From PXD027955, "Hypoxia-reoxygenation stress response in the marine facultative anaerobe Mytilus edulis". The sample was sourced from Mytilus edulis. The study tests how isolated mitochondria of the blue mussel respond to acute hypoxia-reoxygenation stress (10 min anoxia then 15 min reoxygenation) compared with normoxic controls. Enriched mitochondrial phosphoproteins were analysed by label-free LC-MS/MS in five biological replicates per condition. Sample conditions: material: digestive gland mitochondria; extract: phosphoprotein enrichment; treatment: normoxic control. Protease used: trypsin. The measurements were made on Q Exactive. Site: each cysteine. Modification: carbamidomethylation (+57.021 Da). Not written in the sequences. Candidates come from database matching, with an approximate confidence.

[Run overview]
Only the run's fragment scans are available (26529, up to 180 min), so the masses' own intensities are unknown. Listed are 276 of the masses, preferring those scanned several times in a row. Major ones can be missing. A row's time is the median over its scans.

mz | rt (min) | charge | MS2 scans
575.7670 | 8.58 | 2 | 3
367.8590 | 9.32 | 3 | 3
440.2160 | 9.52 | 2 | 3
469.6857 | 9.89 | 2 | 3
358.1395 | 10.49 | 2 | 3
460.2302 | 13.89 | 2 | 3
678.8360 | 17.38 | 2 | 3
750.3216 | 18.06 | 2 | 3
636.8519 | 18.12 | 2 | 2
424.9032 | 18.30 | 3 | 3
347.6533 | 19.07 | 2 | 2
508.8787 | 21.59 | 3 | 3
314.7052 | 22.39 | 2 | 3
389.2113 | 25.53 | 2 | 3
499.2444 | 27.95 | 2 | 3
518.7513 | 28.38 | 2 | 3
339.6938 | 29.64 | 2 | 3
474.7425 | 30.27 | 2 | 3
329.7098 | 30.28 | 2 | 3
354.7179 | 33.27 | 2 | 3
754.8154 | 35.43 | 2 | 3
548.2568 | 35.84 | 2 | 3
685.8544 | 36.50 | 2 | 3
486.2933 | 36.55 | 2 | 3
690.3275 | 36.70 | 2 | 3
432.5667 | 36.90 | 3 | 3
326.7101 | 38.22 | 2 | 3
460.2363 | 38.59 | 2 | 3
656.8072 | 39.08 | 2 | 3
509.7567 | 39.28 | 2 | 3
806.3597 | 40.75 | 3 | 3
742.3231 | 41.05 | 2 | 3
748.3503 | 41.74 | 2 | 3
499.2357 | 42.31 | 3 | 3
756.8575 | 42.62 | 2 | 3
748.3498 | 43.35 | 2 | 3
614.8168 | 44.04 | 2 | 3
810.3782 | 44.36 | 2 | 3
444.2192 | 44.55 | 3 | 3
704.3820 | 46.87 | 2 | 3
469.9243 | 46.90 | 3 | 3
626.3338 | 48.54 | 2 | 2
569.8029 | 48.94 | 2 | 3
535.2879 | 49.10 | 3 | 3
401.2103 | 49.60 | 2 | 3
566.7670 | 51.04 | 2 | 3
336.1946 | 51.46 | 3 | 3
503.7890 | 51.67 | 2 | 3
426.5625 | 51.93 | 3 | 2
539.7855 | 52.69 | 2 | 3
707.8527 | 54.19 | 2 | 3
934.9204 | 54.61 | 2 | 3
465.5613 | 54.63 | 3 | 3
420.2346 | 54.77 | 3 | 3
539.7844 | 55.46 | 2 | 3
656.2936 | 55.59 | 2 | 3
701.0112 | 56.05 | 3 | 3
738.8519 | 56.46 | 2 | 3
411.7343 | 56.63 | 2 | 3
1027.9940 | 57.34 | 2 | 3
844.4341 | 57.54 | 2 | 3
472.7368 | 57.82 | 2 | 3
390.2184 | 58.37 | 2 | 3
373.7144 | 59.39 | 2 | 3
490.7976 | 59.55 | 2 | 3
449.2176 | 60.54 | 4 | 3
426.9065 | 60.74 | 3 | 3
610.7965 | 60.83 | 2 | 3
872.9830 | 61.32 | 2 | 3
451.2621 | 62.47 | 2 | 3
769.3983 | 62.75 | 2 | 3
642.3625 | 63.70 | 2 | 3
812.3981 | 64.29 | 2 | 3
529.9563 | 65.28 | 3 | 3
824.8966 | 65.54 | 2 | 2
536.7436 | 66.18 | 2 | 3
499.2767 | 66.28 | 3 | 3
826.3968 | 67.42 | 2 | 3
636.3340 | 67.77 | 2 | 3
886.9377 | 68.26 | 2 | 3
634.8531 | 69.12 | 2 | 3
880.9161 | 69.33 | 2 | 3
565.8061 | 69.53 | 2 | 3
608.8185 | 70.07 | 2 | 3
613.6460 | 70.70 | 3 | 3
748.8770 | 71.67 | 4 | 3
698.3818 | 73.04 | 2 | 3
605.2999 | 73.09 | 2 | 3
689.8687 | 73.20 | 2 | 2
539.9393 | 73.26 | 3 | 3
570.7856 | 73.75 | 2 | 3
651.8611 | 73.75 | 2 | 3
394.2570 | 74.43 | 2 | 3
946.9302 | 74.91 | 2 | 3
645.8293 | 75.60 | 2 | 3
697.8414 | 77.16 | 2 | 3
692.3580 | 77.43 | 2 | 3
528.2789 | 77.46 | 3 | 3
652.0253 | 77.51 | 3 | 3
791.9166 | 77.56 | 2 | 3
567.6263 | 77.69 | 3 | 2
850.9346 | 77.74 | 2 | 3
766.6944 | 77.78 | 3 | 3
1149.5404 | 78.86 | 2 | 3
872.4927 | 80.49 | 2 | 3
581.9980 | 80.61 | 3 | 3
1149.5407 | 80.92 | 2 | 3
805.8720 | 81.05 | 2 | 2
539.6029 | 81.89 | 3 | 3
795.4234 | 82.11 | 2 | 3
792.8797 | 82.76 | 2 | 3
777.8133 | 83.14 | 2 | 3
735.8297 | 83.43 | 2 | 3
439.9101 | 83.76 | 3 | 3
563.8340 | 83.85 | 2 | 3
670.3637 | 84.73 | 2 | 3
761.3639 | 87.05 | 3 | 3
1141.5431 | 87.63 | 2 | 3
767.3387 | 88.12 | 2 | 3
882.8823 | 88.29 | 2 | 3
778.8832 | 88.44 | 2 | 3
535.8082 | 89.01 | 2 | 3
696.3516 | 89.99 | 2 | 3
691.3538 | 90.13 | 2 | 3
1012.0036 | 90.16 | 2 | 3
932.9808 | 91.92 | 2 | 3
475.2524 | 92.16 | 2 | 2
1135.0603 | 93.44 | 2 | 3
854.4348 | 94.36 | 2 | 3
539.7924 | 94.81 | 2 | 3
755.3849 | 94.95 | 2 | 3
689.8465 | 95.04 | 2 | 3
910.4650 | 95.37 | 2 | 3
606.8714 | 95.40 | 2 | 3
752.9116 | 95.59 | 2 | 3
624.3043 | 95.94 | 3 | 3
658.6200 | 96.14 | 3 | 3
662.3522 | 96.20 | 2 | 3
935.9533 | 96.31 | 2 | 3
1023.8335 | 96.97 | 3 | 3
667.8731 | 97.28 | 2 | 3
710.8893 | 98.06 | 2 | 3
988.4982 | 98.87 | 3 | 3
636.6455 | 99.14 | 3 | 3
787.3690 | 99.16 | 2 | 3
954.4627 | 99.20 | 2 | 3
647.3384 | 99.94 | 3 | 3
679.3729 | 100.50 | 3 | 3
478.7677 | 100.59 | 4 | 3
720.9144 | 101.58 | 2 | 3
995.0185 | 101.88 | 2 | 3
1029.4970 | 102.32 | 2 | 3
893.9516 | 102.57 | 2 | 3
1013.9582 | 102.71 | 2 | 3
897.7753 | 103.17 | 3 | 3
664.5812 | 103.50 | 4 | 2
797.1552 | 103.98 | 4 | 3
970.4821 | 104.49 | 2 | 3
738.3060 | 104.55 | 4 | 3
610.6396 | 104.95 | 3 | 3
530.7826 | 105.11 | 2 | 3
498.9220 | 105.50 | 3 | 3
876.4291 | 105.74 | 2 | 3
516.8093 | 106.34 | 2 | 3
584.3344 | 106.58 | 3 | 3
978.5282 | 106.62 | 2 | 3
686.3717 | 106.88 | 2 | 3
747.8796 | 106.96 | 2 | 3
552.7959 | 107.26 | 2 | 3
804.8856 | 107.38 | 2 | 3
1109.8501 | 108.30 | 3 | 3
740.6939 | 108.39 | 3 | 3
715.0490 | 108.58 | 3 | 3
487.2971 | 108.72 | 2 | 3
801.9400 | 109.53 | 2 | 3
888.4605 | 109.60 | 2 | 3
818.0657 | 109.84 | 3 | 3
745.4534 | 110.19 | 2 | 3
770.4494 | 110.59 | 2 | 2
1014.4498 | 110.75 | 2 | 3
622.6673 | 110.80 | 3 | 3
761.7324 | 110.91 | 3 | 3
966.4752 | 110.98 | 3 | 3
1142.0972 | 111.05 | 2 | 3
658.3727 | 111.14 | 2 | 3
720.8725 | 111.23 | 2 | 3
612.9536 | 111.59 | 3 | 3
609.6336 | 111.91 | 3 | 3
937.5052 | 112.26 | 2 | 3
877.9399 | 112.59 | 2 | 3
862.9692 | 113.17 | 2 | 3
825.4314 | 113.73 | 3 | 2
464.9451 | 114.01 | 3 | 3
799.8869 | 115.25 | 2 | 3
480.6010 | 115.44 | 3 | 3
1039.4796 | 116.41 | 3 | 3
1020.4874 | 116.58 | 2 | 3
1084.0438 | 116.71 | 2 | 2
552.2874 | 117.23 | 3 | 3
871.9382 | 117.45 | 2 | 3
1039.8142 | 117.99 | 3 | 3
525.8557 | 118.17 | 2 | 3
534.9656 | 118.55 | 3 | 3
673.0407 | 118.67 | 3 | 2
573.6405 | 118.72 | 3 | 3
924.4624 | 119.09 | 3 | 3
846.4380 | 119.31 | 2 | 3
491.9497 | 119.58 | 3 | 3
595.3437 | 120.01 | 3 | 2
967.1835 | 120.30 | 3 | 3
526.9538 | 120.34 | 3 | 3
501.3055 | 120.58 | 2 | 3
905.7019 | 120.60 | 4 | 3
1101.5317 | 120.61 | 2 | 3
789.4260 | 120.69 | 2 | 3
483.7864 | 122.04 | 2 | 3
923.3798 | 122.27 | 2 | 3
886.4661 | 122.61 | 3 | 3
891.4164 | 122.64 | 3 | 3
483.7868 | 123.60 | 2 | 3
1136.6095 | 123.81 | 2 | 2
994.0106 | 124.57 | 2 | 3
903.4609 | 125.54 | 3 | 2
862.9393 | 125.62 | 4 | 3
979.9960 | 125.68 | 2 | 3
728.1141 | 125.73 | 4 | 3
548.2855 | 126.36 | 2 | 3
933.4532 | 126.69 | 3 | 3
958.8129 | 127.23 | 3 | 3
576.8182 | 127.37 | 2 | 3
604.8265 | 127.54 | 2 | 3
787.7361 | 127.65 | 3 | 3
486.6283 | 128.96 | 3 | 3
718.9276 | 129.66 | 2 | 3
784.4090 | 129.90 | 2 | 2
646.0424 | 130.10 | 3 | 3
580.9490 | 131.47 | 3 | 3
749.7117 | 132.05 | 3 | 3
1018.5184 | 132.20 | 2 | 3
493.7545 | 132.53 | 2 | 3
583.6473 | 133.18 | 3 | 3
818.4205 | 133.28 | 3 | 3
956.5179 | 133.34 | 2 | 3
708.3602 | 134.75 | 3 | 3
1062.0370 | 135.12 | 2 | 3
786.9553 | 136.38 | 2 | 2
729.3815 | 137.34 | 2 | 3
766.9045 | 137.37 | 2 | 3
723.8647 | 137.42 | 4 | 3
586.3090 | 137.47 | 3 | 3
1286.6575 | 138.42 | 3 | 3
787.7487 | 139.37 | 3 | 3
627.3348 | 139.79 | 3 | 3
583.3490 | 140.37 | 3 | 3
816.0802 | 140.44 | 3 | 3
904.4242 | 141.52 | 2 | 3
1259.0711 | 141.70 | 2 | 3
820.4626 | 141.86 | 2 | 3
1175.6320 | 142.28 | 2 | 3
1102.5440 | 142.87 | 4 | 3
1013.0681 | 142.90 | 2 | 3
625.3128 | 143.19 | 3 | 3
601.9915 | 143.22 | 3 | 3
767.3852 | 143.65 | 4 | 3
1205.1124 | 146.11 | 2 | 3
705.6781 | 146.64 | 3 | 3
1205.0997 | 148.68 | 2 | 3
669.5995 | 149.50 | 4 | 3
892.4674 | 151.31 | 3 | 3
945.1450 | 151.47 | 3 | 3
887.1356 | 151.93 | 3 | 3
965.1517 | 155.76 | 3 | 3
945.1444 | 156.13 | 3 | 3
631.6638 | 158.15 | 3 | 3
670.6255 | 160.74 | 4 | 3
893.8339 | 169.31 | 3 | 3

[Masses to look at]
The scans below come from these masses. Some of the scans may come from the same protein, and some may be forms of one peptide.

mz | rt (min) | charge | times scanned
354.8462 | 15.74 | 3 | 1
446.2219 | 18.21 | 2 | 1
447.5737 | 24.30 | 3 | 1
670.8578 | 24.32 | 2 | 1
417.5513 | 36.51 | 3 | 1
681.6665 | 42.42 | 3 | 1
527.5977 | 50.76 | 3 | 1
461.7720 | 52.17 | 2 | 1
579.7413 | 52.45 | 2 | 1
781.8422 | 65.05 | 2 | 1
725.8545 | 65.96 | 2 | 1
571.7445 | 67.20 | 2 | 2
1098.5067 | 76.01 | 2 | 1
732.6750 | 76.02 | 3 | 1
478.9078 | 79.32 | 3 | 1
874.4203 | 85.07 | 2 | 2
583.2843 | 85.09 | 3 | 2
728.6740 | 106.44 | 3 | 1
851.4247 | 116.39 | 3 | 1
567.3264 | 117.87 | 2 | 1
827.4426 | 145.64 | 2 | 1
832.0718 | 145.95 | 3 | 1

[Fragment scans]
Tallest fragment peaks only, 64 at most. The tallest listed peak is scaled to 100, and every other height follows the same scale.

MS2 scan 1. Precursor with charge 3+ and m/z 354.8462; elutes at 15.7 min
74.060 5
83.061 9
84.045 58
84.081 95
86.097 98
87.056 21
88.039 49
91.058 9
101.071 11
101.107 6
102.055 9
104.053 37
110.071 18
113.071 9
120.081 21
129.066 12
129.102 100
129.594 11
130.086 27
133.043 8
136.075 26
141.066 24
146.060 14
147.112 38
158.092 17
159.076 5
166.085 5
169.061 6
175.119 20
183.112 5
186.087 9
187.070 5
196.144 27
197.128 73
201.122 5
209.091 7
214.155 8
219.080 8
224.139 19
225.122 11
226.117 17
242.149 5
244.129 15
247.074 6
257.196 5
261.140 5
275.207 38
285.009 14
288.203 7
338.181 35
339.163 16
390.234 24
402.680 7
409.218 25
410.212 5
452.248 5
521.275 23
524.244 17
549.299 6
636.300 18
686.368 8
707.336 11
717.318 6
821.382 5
Candidate: QLNADMDKK
Est. probability: 0.99
From: Phosphoinositide phospholipase C (MEDL_26994, A0A8S3RXM7)
Matched peaks: y1++ (74.060), Imm-Q-NH3 (84.045), Imm-K-NH3 (84.081), Imm-L/I (86.097), Imm-N (87.056), Imm-D (88.039), a1 (101.071), Imm-K (101.107), Imm-M (104.053), y1-H2O (129.102), y2-NH3++ (129.594), y1-NH3 (130.086), y1 (147.112), a2 (214.155), b2-H2O (224.139), b2-NH3 (225.122), b2 (242.149), y2-H2O (257.196), y4++ (261.140), y2 (275.207), b3-H2O (338.181), b3-NH3 (339.163), y3 (390.234), y7-NH3++ (402.680), b4-H2O (409.218), y4 (521.275), b5-H2O (524.244), y5 (636.300), y6 (707.336), y7 (821.382)

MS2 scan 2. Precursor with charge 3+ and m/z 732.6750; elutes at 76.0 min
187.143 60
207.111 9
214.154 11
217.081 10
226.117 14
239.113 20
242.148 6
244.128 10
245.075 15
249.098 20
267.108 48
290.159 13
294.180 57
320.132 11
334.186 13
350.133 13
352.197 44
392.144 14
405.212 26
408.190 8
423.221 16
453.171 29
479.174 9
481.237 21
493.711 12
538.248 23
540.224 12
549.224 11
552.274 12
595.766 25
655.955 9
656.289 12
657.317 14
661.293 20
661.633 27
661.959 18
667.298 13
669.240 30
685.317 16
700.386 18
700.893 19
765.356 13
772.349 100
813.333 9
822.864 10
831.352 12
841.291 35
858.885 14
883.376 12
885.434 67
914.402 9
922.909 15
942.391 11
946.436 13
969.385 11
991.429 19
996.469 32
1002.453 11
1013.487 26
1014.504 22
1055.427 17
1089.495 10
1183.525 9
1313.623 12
Candidate: TIHEADTDGDKQISFDEFK
Est. probability: 0.99
From: Sulfhydryl light chain (MEDL_14103, A0A8S3R2S6)
Matched peaks: a2 (187.143), QI-CO internal (214.154), DT internal (217.081), HE-CO internal (239.113), QI internal (242.148), DK internal (244.128), DE internal (245.075), HE-H2O internal (249.098), HE internal (267.108), y2 (294.180), b3-H2O (334.186), SFD internal (350.133), b3 (352.197), FDE internal (392.144), y3-H2O (405.212), y3 (423.221), HEAD internal (453.171), SFDE internal (479.174), b4 (481.237), y4 (538.248), b5 (552.274), b12++ (656.289), y11++ (657.317), y17+++ (661.293), y17+++ 13C (661.633), b6 (667.298), y5 (685.317), y13++ (765.356), y6 (772.349), y14++ (822.864), b8 (883.376), y7 (885.434), y16-NH3++ (914.402), y16++ (922.909), y17++ (991.429), y8-NH3 (996.469), y8 (1013.487), b10 (1055.427), b11 (1183.525), y11 (1313.623)

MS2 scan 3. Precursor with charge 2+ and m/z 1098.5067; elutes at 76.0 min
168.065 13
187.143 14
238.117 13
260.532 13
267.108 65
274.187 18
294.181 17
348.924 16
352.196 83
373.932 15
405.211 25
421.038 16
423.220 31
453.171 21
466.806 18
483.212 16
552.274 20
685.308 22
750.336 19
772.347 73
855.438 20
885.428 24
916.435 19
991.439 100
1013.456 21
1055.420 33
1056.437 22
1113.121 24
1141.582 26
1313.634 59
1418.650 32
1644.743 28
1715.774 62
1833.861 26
Same neutral mass as scan 2, at another charge and at about the same time. The peaks in common include scan 2's b10, y2, y3, y5, y6, y7, y11 and y17++.
Candidate: TIHEADTDGDKQISFDEFK
Est. probability: 0.99
From: Sulfhydryl light chain (MEDL_14103, A0A8S3R2S6)
Matched peaks: a2 (187.143), HE internal (267.108), y2 (294.181), b3 (352.196), y3-H2O (405.211), y3 (423.220), HEAD internal (453.171), b5 (552.274), y5 (685.308), b7-H2O (750.336), y6 (772.347), y7 (885.428), y17++ (991.439), b10 (1055.420), y9 (1141.582), y11 (1313.634), y14 (1644.743), y15 (1715.774)

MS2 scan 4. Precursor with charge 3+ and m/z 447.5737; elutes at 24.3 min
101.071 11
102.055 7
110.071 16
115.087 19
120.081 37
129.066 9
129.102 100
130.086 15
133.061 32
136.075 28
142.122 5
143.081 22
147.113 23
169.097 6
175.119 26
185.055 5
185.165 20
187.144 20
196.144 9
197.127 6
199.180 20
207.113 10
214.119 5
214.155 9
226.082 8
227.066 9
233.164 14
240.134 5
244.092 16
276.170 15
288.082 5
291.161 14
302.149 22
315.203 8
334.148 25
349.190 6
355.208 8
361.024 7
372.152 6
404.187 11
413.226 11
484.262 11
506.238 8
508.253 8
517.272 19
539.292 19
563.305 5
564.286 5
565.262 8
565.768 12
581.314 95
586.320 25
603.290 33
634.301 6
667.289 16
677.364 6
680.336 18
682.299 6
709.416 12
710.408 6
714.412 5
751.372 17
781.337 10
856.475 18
Candidate: DQQIFKPAHTR
Est. probability: 0.99
From: a variant or close relative of Phosphoinositide phospholipase C (MEDL_26994, A0A8S3RXM7)
Matched peaks: Imm-Q (101.071), Imm-H (110.071), Imm-F (120.081), y1 (175.119), y3++ (207.113), b2-H2O (226.082), b2-NH3 (227.066), b2 (244.092), y2 (276.170), y5++ (291.161), y6++ (355.208), b3 (372.152), y3 (413.226), y4 (484.262), QQIF internal (517.272), y5-H2O (563.305), y5-NH3 (564.286), y5 (581.314), y6 (709.416), y7 (856.475)

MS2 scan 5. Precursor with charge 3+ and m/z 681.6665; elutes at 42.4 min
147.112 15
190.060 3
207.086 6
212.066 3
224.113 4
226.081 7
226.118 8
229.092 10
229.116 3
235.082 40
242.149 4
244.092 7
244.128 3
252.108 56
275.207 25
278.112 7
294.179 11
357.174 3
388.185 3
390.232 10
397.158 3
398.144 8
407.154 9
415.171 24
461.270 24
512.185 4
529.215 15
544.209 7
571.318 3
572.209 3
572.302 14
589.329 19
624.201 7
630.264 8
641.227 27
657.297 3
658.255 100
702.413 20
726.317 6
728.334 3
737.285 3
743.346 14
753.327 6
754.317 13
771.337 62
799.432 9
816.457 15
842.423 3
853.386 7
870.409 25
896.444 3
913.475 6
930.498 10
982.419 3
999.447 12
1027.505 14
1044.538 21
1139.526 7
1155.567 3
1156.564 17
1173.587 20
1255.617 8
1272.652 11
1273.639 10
Candidate: NHYNEIVENNNLQADKK
Est. probability: 0.99
From: TFAM (MEDL_12468, A0A8S3QLQ9)
Matched peaks: y1 (147.112), a2 (224.113), NE-H2O internal (226.081), NN internal (229.092), VE internal (229.116), b2-NH3 (235.082), LQ internal (242.149), NE internal (244.092), DK internal (244.128), b2 (252.108), y2 (275.207), YN internal (278.112), NEI internal (357.174), y3 (390.232), b3-H2O (397.158), b3-NH3 (398.144), YNE internal (407.154), b3 (415.171), y4 (461.270), b4-NH3 (512.185), b4 (529.215), y5-H2O (571.318), y5-NH3 (572.302), y5 (589.329), a5 (630.264), b5-NH3 (641.227), b5 (658.255), y6 (702.413), a6 (743.346), b6-H2O (753.327), b6-NH3 (754.317), b6 (771.337), y7-NH3 (799.432), y7 (816.457), b7-NH3 (853.386), b7 (870.409), y15++ (896.444), y8-NH3 (913.475), y8 (930.498), b8-NH3 (982.419), b8 (999.447), y9-NH3 (1027.505), y9 (1044.538), y10-H2O (1155.567), y10-NH3 (1156.564), y10 (1173.587), y11-NH3 (1255.617), y11 (1272.652)

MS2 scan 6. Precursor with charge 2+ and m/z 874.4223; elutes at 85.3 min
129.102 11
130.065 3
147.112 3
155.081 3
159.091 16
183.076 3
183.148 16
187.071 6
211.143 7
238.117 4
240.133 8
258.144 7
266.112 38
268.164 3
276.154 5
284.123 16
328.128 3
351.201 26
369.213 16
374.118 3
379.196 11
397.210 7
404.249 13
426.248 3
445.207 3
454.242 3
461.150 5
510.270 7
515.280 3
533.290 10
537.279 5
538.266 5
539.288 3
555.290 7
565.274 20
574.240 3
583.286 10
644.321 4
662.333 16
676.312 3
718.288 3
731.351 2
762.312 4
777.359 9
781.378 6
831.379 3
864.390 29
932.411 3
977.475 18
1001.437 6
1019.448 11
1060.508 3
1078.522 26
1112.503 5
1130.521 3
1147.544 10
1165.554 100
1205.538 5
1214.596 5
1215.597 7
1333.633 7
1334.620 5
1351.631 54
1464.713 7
Candidate: EGPLWSTLSDEEKEK
Est. probability: 0.99
From: TFAM (MEDL_12468, A0A8S3QLQ9)
Matched peaks: y1-H2O (129.102), y1 (147.112), GP internal (155.081), Imm-W (159.091), PL-CO internal (183.148), b2 (187.071), PL internal (211.143), y2-H2O (258.144), b3-H2O (266.112), GPL internal (268.164), y2 (276.154), b3 (284.123), a4 (369.213), DEE internal (374.118), b4-H2O (379.196), b4 (397.210), y3 (404.249), GPLW internal (454.242), SDEE internal (461.150), y4-H2O (515.280), y4 (533.290), a5 (555.290), b5-H2O (565.274), b5 (583.286), y5-H2O (644.321), y5 (662.333), y6 (777.359), y7 (864.390), y8 (977.475), y9-H2O (1060.508), y9 (1078.522), y10-H2O (1147.544), y10 (1165.554), y11-H2O (1333.633), y11 (1351.631), y12 (1464.713)

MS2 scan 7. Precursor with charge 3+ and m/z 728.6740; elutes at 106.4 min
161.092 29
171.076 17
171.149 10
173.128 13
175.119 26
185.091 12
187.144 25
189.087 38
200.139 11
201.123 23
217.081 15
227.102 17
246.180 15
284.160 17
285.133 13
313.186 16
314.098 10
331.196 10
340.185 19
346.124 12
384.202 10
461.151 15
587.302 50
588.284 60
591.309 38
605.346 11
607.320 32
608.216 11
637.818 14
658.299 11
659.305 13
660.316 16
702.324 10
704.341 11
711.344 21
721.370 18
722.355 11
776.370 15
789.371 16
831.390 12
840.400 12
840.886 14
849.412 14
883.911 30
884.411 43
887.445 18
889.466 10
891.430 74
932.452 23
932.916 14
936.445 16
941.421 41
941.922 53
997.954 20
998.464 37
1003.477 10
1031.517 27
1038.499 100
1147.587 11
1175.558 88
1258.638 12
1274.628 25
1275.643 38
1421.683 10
Candidate: STLDSEEFVHFYHSVTER isolated at M+1
Est. probability: 0.99
From: Phosphoinositide phospholipase C (MEDL_26994, A0A8S3RXM7)
Matched peaks: a2 (161.092), b2-H2O (171.076), VT-CO internal (173.128), y1 (175.119), b2 (189.087), VT internal (201.123), SE internal (217.081), b3-H2O (284.160), HF internal (285.133), SEE internal (346.124), FVH internal (384.202), DSEE internal (461.151), y9++ (588.284), y5 (591.309), y10++ (637.818), y11++ (711.344), y13-H2O++ (831.390), y13++ (840.400), y14++ (883.911), y14++ 13C (884.411), y7 (891.430), y15-NH3++ (932.916), y15++ (941.421), y15++ 13C (941.922), y16++ (997.954), y16++ 13C (998.464), y8 (1038.499), y9 (1175.558), y10 (1274.628), y11 (1421.683)

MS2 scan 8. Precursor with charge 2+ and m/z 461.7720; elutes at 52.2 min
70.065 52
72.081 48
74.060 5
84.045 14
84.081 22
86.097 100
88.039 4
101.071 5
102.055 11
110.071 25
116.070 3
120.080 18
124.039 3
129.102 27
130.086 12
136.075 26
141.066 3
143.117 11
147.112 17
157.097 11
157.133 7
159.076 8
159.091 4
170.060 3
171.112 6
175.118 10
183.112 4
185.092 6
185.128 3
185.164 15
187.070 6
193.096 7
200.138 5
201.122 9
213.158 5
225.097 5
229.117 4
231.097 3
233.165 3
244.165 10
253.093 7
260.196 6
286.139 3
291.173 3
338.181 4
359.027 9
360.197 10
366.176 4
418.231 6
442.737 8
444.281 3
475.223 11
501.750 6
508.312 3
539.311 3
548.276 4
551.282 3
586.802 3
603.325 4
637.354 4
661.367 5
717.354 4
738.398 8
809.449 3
Candidate: IDIHSLPK
Est. probability: 0.99
From: TFAM (MEDL_12468, A0A8S3QLQ9)
Matched peaks: Imm-P (70.065), Imm-K-NH3 (84.081), Imm-L/I (86.097), Imm-D (88.039), Imm-H (110.071), y1-H2O (129.102), y1-NH3 (130.086), y1 (147.112), a2 (201.122), b2 (229.117), y2 (244.165), y5++ (291.173), IHS internal (338.181), DIH internal (366.176), y4 (444.281), b5-H2O (548.276), b6-H2O (661.367), y7 (809.449)

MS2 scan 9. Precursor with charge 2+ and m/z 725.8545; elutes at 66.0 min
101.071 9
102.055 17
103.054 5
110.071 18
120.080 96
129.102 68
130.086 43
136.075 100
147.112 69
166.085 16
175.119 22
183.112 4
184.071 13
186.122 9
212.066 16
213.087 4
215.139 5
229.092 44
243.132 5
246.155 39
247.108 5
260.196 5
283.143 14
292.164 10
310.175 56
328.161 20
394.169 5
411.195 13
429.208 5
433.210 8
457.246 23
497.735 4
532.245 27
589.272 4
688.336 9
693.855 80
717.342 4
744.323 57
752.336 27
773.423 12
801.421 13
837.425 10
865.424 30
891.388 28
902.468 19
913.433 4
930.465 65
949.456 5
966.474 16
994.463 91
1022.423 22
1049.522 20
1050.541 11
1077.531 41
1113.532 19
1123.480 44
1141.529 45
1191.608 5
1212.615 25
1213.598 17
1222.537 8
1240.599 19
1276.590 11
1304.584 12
Candidate: RPM[+15.9949]TSYLEFYK
Est. probability: 0.99
From: TFAM (MEDL_12468, A0A8S3QLQ9)
Matched peaks: Imm-E (102.055), Imm-F (120.080), y1-H2O (129.102), y1-NH3 (130.086), Imm-Y (136.075), y1 (147.112), LE-CO internal (215.139), LE internal (243.132), y2-H2O (292.164), y2 (310.175), b7++ (433.210), y3 (457.246), b8++ (497.735), b5 (589.272), b6-CH4SO (688.336), p-CH4SO++ (693.855), p-NH3++ (717.342), b6 (752.336), b7-CH4SO (801.421), a7 (837.425), b7 (865.424), b8-CH4SO (930.465), y7 (949.456), b8 (994.463), b9-CH4SO (1077.531), a9 (1113.532), b9 (1141.529), b10-CH4SO (1240.599), y10-H2O (1276.590), b10 (1304.584)

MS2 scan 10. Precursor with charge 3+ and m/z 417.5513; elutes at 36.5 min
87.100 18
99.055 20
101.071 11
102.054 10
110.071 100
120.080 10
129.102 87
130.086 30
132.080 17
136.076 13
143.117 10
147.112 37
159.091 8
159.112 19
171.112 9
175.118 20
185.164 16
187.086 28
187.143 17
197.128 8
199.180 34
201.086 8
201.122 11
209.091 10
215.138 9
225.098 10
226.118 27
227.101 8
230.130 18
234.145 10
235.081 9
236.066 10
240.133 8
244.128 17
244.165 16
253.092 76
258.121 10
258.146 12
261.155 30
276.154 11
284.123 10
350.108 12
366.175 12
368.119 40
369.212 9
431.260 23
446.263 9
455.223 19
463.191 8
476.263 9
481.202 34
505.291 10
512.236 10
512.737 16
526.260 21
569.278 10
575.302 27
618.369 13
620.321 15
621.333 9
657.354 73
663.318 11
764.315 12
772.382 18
Candidate: IIDHDPEGLNK
Est. probability: 0.99
From: Phosphoinositide phospholipase C (MEDL_26994, A0A8S3RXM7)
Matched peaks: Imm-E (102.054), Imm-H (110.071), y1-H2O (129.102), y1-NH3 (130.086), y1 (147.112), a2 (199.180), b4++ (240.133), y2-NH3 (244.128), y2 (261.155), PEG internal (284.123), IDH internal (366.175), DHD internal (368.119), y4 (431.260), y8++ (455.223), IDHD internal (481.202), y9++ (512.737), y10++ (569.278), y6 (657.354), y7 (772.382)

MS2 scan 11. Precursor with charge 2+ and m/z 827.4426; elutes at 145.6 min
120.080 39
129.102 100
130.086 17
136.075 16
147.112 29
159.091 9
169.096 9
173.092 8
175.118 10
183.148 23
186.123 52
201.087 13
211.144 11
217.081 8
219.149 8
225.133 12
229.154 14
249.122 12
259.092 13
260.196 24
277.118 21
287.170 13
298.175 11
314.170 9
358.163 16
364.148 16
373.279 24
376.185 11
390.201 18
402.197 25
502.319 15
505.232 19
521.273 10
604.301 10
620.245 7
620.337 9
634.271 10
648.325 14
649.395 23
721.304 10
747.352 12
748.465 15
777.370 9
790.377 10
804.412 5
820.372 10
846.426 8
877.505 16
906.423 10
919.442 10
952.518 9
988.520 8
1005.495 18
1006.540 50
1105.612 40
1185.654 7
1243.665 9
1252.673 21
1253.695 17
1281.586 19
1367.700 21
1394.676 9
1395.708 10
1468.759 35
Candidate: GKTDFVEEVFELIK
Est. probability: 0.99
From: TFAM (MEDL_12468, A0A8S3QLQ9)
Matched peaks: Imm-F (120.080), y1-H2O (129.102), y1-NH3 (130.086), y1 (147.112), b2-NH3 (169.096), b2 (186.123), TD internal (217.081), FE-CO internal (249.122), EE internal (259.092), y2 (260.196), FE internal (277.118), b3 (287.170), TDF internal (364.148), y3 (373.279), FVE internal (376.185), FEL internal (390.201), b4 (402.197), y4 (502.319), a6 (620.337), b6 (648.325), y5 (649.395), y6 (748.465), b7 (777.370), y7 (877.505), b8 (906.423), y8-H2O (988.520), b9 (1005.495), y8 (1006.540), y9 (1105.612), y10 (1252.673), b11 (1281.586), y11 (1367.700), b12 (1394.676), y12 (1468.759)

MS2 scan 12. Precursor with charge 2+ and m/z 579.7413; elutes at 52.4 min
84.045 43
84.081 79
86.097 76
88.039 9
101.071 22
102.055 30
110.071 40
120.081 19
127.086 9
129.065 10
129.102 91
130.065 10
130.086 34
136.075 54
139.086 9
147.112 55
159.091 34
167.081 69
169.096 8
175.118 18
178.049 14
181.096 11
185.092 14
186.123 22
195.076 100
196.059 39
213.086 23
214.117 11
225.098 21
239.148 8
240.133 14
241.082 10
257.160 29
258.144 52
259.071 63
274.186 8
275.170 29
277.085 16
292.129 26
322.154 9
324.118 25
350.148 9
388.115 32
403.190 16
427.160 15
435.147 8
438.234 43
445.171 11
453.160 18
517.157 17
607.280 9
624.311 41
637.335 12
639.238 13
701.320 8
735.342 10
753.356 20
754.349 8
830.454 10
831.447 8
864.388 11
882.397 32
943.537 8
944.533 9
Candidate: EM[+15.9949]EEWYQK
Est. probability: 0.99
From: TFAM (MEDL_12468, A0A8S3QLQ9)
Matched peaks: Imm-E-H2O (84.045), Imm-K-NH3 (84.081), Imm-Q (101.071), a1 (102.055), y1-H2O (129.102), y1-NH3 (130.086), Imm-Y (136.075), y1 (147.112), Imm-W (159.091), b2-CH4SO (213.086), y2-H2O (257.160), y2-NH3 (258.144), b2-H2O (259.071), y2 (275.170), b2 (277.085), b3-H2O (388.115), EEW-H2O internal (427.160), y3 (438.234), EEW internal (445.171), b4-H2O (517.157), y4 (624.311), y5-H2O (735.342), y5 (753.356), y6-H2O (864.388), y6 (882.397)

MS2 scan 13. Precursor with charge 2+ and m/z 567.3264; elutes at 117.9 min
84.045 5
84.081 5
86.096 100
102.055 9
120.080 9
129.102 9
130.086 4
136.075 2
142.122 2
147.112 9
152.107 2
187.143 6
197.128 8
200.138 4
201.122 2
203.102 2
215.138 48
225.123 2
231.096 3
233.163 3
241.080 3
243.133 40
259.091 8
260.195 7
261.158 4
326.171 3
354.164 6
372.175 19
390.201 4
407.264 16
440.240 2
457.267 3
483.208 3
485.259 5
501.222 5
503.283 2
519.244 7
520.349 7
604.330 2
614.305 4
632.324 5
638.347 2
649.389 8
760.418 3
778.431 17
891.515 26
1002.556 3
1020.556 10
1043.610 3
Candidate: IEIEEIFLK
Est. probability: 0.99
From: a variant or close relative of Phosphoinositide phospholipase C (MEDL_26994, A0A8S3RXM7)
Matched peaks: Imm-E-H2O (84.045), Imm-K-NH3 (84.081), Imm-L/I (86.096), Imm-E (102.055), Imm-F (120.080), y1-H2O (129.102), y1-NH3 (130.086), y1 (147.112), a2 (215.138), b2-H2O (225.123), EE-CO internal (231.096), IF-CO internal (233.163), EE-H2O internal (241.080), b2 (243.133), EE internal (259.091), y2 (260.195), IF internal (261.158), EIE-H2O internal (354.164), EIE internal (372.175), EIF internal (390.201), y3 (407.264), a4 (457.267), b4 (485.259), EIFL internal (503.283), EEIF internal (519.244), y4 (520.349), b5 (614.305), y5 (649.389), y6-H2O (760.418), y6 (778.431), y7 (891.515), y8 (1020.556)

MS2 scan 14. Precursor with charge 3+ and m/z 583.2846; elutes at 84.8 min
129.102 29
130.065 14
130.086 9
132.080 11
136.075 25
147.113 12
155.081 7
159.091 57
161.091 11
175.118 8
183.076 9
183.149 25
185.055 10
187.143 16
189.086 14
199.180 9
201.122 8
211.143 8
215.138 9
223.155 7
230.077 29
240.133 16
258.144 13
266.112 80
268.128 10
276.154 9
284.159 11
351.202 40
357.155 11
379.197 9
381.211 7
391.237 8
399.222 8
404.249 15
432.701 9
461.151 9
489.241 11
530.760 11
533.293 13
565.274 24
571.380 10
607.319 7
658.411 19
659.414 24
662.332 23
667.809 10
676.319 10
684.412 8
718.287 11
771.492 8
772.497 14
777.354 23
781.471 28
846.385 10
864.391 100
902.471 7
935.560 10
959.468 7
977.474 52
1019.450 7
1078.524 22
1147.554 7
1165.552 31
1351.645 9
Same neutral mass as scan 6, in a different charge state and at about the same time. Shared peaks include scan 6's y4, y5, y6, y7, y8, y9, y10 and y11.
Candidate: EGPLWSTLSDEEKEK
Est. probability: 0.99
From: TFAM (MEDL_12468, A0A8S3QLQ9)
Matched peaks: y1-H2O (129.102), y1-NH3 (130.086), y1 (147.113), GP internal (155.081), Imm-W (159.091), ST-CO internal (161.091), PL-CO internal (183.149), TL-CO internal (187.143), ST internal (189.086), LS internal (201.122), PL internal (211.143), TL internal (215.138), y2-H2O (258.144), b3-H2O (266.112), y2 (276.154), b4-H2O (379.197), y3 (404.249), y7++ (432.701), SDEE internal (461.151), y8++ (489.241), y9-H2O++ (530.760), y4 (533.293), b5-H2O (565.274), y5 (662.332), y11-NH3++ (667.809), y11++ (676.319), y6 (777.354), y7-H2O (846.385), y7 (864.391), y8-H2O (959.468), y8 (977.474), y9 (1078.524), y10-H2O (1147.554), y10 (1165.552), y11 (1351.645)

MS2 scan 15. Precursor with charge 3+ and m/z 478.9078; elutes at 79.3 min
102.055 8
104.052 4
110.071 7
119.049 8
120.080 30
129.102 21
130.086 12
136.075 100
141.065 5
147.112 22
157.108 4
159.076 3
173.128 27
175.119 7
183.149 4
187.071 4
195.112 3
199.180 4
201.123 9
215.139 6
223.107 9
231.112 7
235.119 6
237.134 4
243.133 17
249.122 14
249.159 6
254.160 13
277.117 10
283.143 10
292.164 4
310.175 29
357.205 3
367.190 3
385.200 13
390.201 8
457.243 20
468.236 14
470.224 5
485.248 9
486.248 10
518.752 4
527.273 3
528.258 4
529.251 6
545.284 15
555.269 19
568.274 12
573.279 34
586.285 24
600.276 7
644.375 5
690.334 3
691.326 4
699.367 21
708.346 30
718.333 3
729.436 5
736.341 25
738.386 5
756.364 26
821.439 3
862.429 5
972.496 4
Compared with scan 9, the neutral mass is about 15.99 Da lighter. Recurring here: scan 9's y1, y2 and y3. Moved by the same mass: scan 9's b5 to 573.279, b6 to 736.341.
Candidate: RPMTSYLEFYK
Est. probability: 0.99
From: TFAM (MEDL_12468, A0A8S3QLQ9)
Matched peaks: Imm-E (102.055), Imm-M (104.052), Imm-F (120.080), y1-H2O (129.102), y1-NH3 (130.086), Imm-Y (136.075), y1 (147.112), LE-CO internal (215.139), b2-NH3 (237.134), LE internal (243.133), EF-CO internal (249.122), b2 (254.160), EF internal (277.117), y2-H2O (292.164), y2 (310.175), a3 (357.205), b3-H2O (367.190), b3 (385.200), LEF internal (390.201), y3 (457.243), b4-H2O (468.236), b4 (486.248), a5 (545.284), b5-H2O (555.269), y4-H2O (568.274), b5 (573.279), y4 (586.285), y5 (699.367), a6 (708.346), b6-H2O (718.333), b6 (736.341), y6 (862.429)

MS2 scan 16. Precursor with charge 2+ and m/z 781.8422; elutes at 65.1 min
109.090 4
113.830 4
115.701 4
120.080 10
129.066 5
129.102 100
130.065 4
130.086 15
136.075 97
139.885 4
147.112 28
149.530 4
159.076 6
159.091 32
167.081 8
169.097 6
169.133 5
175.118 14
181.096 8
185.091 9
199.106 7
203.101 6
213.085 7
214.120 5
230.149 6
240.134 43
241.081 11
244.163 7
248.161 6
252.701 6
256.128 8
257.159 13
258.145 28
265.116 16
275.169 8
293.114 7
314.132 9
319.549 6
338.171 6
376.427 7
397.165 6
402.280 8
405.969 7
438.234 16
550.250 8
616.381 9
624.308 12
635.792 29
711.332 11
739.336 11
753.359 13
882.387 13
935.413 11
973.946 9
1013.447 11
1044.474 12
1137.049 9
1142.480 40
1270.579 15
Relative to scan 12, the neutral mass is about 404.20 Da heavier. Recurring here: scan 12's y1, y2, y3, y4, y5 and y6.
Candidate: YEKEMEEWYQK
Est. probability: 0.99
From: TFAM (MEDL_12468, A0A8S3QLQ9)
Matched peaks: y1-H2O (129.102), y1-NH3 (130.086), Imm-Y (136.075), y1 (147.112), Imm-W (159.091), y2-H2O (257.159), y2-NH3 (258.145), a2 (265.116), y2 (275.169), b2 (293.114), b6-NH3++ (397.165), y3 (438.234), b4 (550.250), y4 (624.308), y9++ (635.792), y5 (753.359), y6 (882.387), y7 (1013.447), y8 (1142.480), y9 (1270.579)

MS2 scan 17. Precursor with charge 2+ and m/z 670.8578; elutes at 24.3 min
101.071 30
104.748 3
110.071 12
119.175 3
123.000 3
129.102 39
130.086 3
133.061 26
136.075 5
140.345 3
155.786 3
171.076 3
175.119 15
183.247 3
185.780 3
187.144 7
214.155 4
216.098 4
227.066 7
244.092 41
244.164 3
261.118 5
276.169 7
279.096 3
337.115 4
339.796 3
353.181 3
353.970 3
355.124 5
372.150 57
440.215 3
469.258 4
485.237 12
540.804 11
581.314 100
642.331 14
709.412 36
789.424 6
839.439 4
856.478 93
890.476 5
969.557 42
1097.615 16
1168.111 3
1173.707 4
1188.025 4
Same neutral mass as scan 4, in a different charge state and at about the same time. Shared peaks include that scan's b2, b3, y1, y2, y5, y6 and y7.
Candidate: DQQIFKPAHTR
Est. probability: 0.99
From: a variant or close relative of Phosphoinositide phospholipase C (MEDL_26994, A0A8S3RXM7)
Matched peaks: Imm-Q (101.071), Imm-H (110.071), y1 (175.119), a2 (216.098), b2-NH3 (227.066), b2 (244.092), y2 (276.169), b3-NH3 (355.124), b3 (372.150), b4 (485.237), y9-NH3++ (540.804), y5 (581.314), y6 (709.412), b7-H2O (839.439), y7 (856.478), y8 (969.557), y9 (1097.615)

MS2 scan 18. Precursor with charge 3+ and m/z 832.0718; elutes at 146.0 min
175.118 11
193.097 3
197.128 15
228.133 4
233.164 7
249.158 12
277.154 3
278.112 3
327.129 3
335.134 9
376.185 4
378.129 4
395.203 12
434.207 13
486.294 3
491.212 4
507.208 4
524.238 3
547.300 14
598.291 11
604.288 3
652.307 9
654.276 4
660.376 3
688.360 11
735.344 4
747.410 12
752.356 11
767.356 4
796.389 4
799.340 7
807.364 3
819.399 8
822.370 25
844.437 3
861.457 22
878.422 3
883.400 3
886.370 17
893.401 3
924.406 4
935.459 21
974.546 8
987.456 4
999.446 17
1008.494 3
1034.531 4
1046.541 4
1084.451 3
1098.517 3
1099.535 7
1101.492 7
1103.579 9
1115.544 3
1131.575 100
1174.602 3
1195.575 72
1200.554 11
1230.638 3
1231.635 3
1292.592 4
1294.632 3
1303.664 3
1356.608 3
Candidate: YLDDFIGYNVVPVLSM[+15.9949]QEGYR
Est. probability: 0.99
From: Phosphoinositide phospholipase C (MEDL_26994, A0A8S3RXM7)
Matched peaks: y1 (175.118), a2 (249.158), b2 (277.154), GYN internal (335.134), DFI internal (376.185), DDF internal (378.129), y3 (395.203), LDDF internal (491.212), b4 (507.208), y4 (524.238), y10++ (598.291), y5 (652.307), b5 (654.276), y12-H2O++ (688.360), y6-CH4SO (735.344), b6 (767.356), y6 (799.340), y7-CH4SO (822.370), y7 (886.370), y8-CH4SO (935.459), b8 (987.456), y8 (999.446), y9-CH4SO (1034.531), b9-NH3 (1084.451), y9 (1098.517), b9 (1101.492), y10-CH4SO (1131.575), y10 (1195.575), b10 (1200.554), y11-CH4SO (1230.638), y11-CH4SO 13C (1231.635), y11 (1294.632)

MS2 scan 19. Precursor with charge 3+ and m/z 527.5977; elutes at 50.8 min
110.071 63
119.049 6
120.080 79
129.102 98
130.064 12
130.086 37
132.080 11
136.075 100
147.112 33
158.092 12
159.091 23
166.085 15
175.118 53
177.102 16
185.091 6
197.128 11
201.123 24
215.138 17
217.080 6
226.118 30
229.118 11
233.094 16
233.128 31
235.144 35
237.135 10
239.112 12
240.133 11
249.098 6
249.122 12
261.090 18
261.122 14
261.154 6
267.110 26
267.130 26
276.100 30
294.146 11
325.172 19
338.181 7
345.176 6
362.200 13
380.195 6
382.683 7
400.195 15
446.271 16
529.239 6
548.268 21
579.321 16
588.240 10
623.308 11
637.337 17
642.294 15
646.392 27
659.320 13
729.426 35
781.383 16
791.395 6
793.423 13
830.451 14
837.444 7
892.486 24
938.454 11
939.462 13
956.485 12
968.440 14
Candidate: YVHELFDKADTNK isolated at M+1
Est. probability: 0.99
From: Phosphoinositide phospholipase C (MEDL_26994, A0A8S3RXM7)
Matched peaks: Imm-H (110.071), Imm-F (120.080), y1-H2O (129.102), y1-NH3 (130.086), Imm-Y (136.075), y1 (147.112), a2 (235.144), y2 (261.154), y3-NH3 (345.176), y3 (362.200), b3 (400.195), b4 (529.239), y5 (548.268), y11++ (659.320), y7 (791.395), y8 (938.454), y8 13C (939.462)

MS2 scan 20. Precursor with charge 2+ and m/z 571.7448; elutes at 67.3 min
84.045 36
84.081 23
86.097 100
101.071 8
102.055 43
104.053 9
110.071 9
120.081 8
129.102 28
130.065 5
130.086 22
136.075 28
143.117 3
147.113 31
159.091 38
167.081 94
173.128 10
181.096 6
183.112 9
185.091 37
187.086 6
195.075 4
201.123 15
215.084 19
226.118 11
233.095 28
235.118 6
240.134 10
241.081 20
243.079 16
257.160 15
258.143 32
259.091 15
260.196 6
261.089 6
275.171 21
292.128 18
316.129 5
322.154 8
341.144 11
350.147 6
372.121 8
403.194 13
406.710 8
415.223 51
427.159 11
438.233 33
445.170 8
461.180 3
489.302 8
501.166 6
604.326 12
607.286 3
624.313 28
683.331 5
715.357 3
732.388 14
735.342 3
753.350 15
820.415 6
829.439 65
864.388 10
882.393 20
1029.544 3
Against scan 12, the neutral mass is about 15.99 Da lighter. Recurring here: that scan's y1, y2, y3, y4, y5 and y6. Moved by the same mass: that scan's b2 to 261.089.
Candidate: EMEEWYQK
Est. probability: 0.99
From: TFAM (MEDL_12468, A0A8S3QLQ9)
Matched peaks: Imm-E-H2O (84.045), Imm-K-NH3 (84.081), Imm-Q (101.071), a1 (102.055), Imm-M (104.053), y1-H2O (129.102), y1-NH3 (130.086), Imm-Y (136.075), y1 (147.113), Imm-W (159.091), a2 (233.095), b2-H2O (243.079), y2-H2O (257.160), y2-NH3 (258.143), b2 (261.089), y2 (275.171), b3-H2O (372.121), EEW-H2O internal (427.159), y3 (438.233), EEW internal (445.170), b4-H2O (501.166), y4-NH3 (607.286), y4 (624.313), y5-H2O (735.342), y5 (753.350), y6-H2O (864.388), y6 (882.393)

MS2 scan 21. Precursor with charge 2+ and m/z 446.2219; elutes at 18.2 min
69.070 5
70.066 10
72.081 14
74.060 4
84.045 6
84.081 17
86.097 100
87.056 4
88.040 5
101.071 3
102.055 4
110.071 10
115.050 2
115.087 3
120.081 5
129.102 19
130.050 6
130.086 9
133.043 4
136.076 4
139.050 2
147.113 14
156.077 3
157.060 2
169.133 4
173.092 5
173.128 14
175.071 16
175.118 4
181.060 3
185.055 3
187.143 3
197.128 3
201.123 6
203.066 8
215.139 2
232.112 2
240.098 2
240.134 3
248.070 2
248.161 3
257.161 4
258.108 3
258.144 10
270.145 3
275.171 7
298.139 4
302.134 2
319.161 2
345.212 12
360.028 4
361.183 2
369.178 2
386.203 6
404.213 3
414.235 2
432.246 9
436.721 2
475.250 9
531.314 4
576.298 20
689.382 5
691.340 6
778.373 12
Candidate: DSLTAEQK
Est. probability: 0.90
From: TFAM (MEDL_12468, A0A8S3QLQ9)
Matched peaks: Imm-T (74.060), Imm-E-H2O (84.045), Imm-K-NH3 (84.081), Imm-L/I (86.097), a1 (88.040), Imm-Q (101.071), Imm-E (102.055), y1-H2O (129.102), y1-NH3 (130.086), y1 (147.113), TA internal (173.092), SL-CO internal (173.128), a2 (175.071), b2-H2O (185.055), LT-CO internal (187.143), LT-H2O internal (197.128), SL internal (201.123), b2 (203.066), LT internal (215.139), EQ-H2O internal (240.098), y2-H2O (257.161), EQ internal (258.108), y2-NH3 (258.144), y2 (275.171), b3-H2O (298.139), TAE internal (302.134), y3-H2O (386.203), y3 (404.213), y4 (475.250), y5 (576.298), y6 (689.382)

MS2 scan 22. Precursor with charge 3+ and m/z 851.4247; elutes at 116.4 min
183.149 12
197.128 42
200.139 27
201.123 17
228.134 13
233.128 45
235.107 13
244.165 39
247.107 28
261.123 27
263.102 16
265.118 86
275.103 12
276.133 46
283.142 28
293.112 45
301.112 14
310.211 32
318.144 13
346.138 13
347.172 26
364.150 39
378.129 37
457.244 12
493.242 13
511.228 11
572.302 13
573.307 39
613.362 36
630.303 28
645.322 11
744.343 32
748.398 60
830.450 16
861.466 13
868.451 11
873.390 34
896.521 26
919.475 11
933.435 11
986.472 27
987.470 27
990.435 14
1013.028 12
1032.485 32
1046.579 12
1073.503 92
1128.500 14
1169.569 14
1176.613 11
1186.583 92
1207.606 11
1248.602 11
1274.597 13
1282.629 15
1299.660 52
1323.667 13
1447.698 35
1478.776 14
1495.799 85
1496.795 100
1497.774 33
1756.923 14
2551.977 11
Candidate: EYAFQASPYPVILSIENHCSVK
Est. probability: 0.99
From: Phosphoinositide phospholipase C (MEDL_26994, A0A8S3RXM7)
Matched peaks: PV internal (197.128), LS internal (201.123), PY-CO internal (233.128), YA internal (235.107), PY internal (261.123), a2 (265.118), b2-H2O (275.103), FQ internal (276.133), b2 (293.112), PVI internal (310.211), b3-H2O (346.138), AFQ internal (347.172), b3 (364.150), PYPV internal (457.244), y4 (493.242), y5 (630.303), y6 (744.343), y13++ (748.398), y7 (873.390), y8 (986.472), y8 13C (987.470), y9 (1073.503), y10-NH3 (1169.569), y10 (1186.583), y11 (1299.660), y13-NH3 (1478.776), y13 (1495.799), y13 13C (1496.795)

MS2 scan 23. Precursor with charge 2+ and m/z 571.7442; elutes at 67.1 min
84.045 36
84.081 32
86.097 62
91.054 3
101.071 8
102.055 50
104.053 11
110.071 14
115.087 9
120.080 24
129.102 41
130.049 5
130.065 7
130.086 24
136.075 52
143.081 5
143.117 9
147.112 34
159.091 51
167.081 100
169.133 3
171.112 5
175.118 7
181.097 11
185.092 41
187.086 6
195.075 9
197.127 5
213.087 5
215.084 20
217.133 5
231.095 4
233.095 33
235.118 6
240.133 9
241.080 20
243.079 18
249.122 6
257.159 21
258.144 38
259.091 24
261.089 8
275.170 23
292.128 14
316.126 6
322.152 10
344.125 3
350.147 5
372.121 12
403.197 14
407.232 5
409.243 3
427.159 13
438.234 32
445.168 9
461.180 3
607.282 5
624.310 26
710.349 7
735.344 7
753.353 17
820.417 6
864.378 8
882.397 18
Same precursor as scan 20 and at about the same time. The peaks in common include scan 20's b2, y1, y2, y3, y4, y5 and y6.
Candidate: EMEEWYQK
Est. probability: 0.99
From: TFAM (MEDL_12468, A0A8S3QLQ9)
Matched peaks: Imm-E-H2O (84.045), Imm-K-NH3 (84.081), Imm-Q (101.071), a1 (102.055), Imm-M (104.053), y1-H2O (129.102), y1-NH3 (130.086), Imm-Y (136.075), y1 (147.112), Imm-W (159.091), EE-CO internal (231.095), a2 (233.095), EE-H2O internal (241.080), b2-H2O (243.079), y2-H2O (257.159), y2-NH3 (258.144), EE internal (259.091), b2 (261.089), y2 (275.170), YQ internal (292.128), EW internal (316.126), WY-CO internal (322.152), WY internal (350.147), b3-H2O (372.121), EEW-H2O internal (427.159), y3 (438.234), EEW internal (445.168), y4-NH3 (607.282), y4 (624.310), y5-H2O (735.344), y5 (753.353), y6-H2O (864.378), y6 (882.397)

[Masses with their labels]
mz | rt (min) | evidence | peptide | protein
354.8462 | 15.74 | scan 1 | QLNADMDKK | Phosphoinositide phospholipase C (A0A8S3RXM7)
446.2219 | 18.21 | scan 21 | DSLTAEQK | TFAM (A0A8S3QLQ9)
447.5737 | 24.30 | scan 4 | DQQIFKPAHTR | a variant or close relative of Phosphoinositide phospholipase C (A0A8S3RXM7)
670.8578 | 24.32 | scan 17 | DQQIFKPAHTR | a variant or close relative of Phosphoinositide phospholipase C (A0A8S3RXM7)
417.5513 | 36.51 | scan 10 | IIDHDPEGLNK | Phosphoinositide phospholipase C (A0A8S3RXM7)
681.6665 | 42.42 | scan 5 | NHYNEIVENNNLQADKK | TFAM (A0A8S3QLQ9)
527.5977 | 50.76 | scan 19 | YVHELFDKADTNK isolated at M+1 | Phosphoinositide phospholipase C (A0A8S3RXM7)
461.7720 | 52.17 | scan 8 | IDIHSLPK | TFAM (A0A8S3QLQ9)
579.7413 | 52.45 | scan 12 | EM[+15.9949]EEWYQK | TFAM (A0A8S3QLQ9)
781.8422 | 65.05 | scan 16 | YEKEMEEWYQK | TFAM (A0A8S3QLQ9)
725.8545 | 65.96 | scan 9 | RPM[+15.9949]TSYLEFYK | TFAM (A0A8S3QLQ9)
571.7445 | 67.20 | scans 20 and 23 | EMEEWYQK | TFAM (A0A8S3QLQ9)
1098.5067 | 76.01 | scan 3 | TIHEADTDGDKQISFDEFK | Sulfhydryl light chain (A0A8S3R2S6)
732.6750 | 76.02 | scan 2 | TIHEADTDGDKQISFDEFK | Sulfhydryl light chain (A0A8S3R2S6)
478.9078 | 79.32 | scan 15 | RPMTSYLEFYK | TFAM (A0A8S3QLQ9)
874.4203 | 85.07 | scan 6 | EGPLWSTLSDEEKEK | TFAM (A0A8S3QLQ9)
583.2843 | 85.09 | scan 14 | EGPLWSTLSDEEKEK | TFAM (A0A8S3QLQ9)
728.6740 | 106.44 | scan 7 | STLDSEEFVHFYHSVTER isolated at M+1 | Phosphoinositide phospholipase C (A0A8S3RXM7)
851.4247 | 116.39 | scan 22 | EYAFQASPYPVILSIENHCSVK | Phosphoinositide phospholipase C (A0A8S3RXM7)
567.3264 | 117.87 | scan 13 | IEIEEIFLK | a variant or close relative of Phosphoinositide phospholipase C (A0A8S3RXM7)
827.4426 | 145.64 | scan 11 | GKTDFVEEVFELIK | TFAM (A0A8S3QLQ9)
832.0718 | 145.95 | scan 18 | YLDDFIGYNVVPVLSM[+15.9949]QEGYR | Phosphoinositide phospholipase C (A0A8S3RXM7)

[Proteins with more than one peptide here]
- Scans 1, 4, 7, 10, 13, 17, 18, 19 and 22: 8 peptides of Phosphoinositide phospholipase C (MEDL_26994, A0A8S3RXM7) or of its close relatives.
- Scans 5, 6, 8, 9, 11, 12, 14, 15, 16, 20, 21 and 23: 8 peptides of TFAM (MEDL_12468, A0A8S3QLQ9). These scans cover residues 45-52, 56-83, 127-134, 210-224, 236-246 and 251-264 of its 273 residues.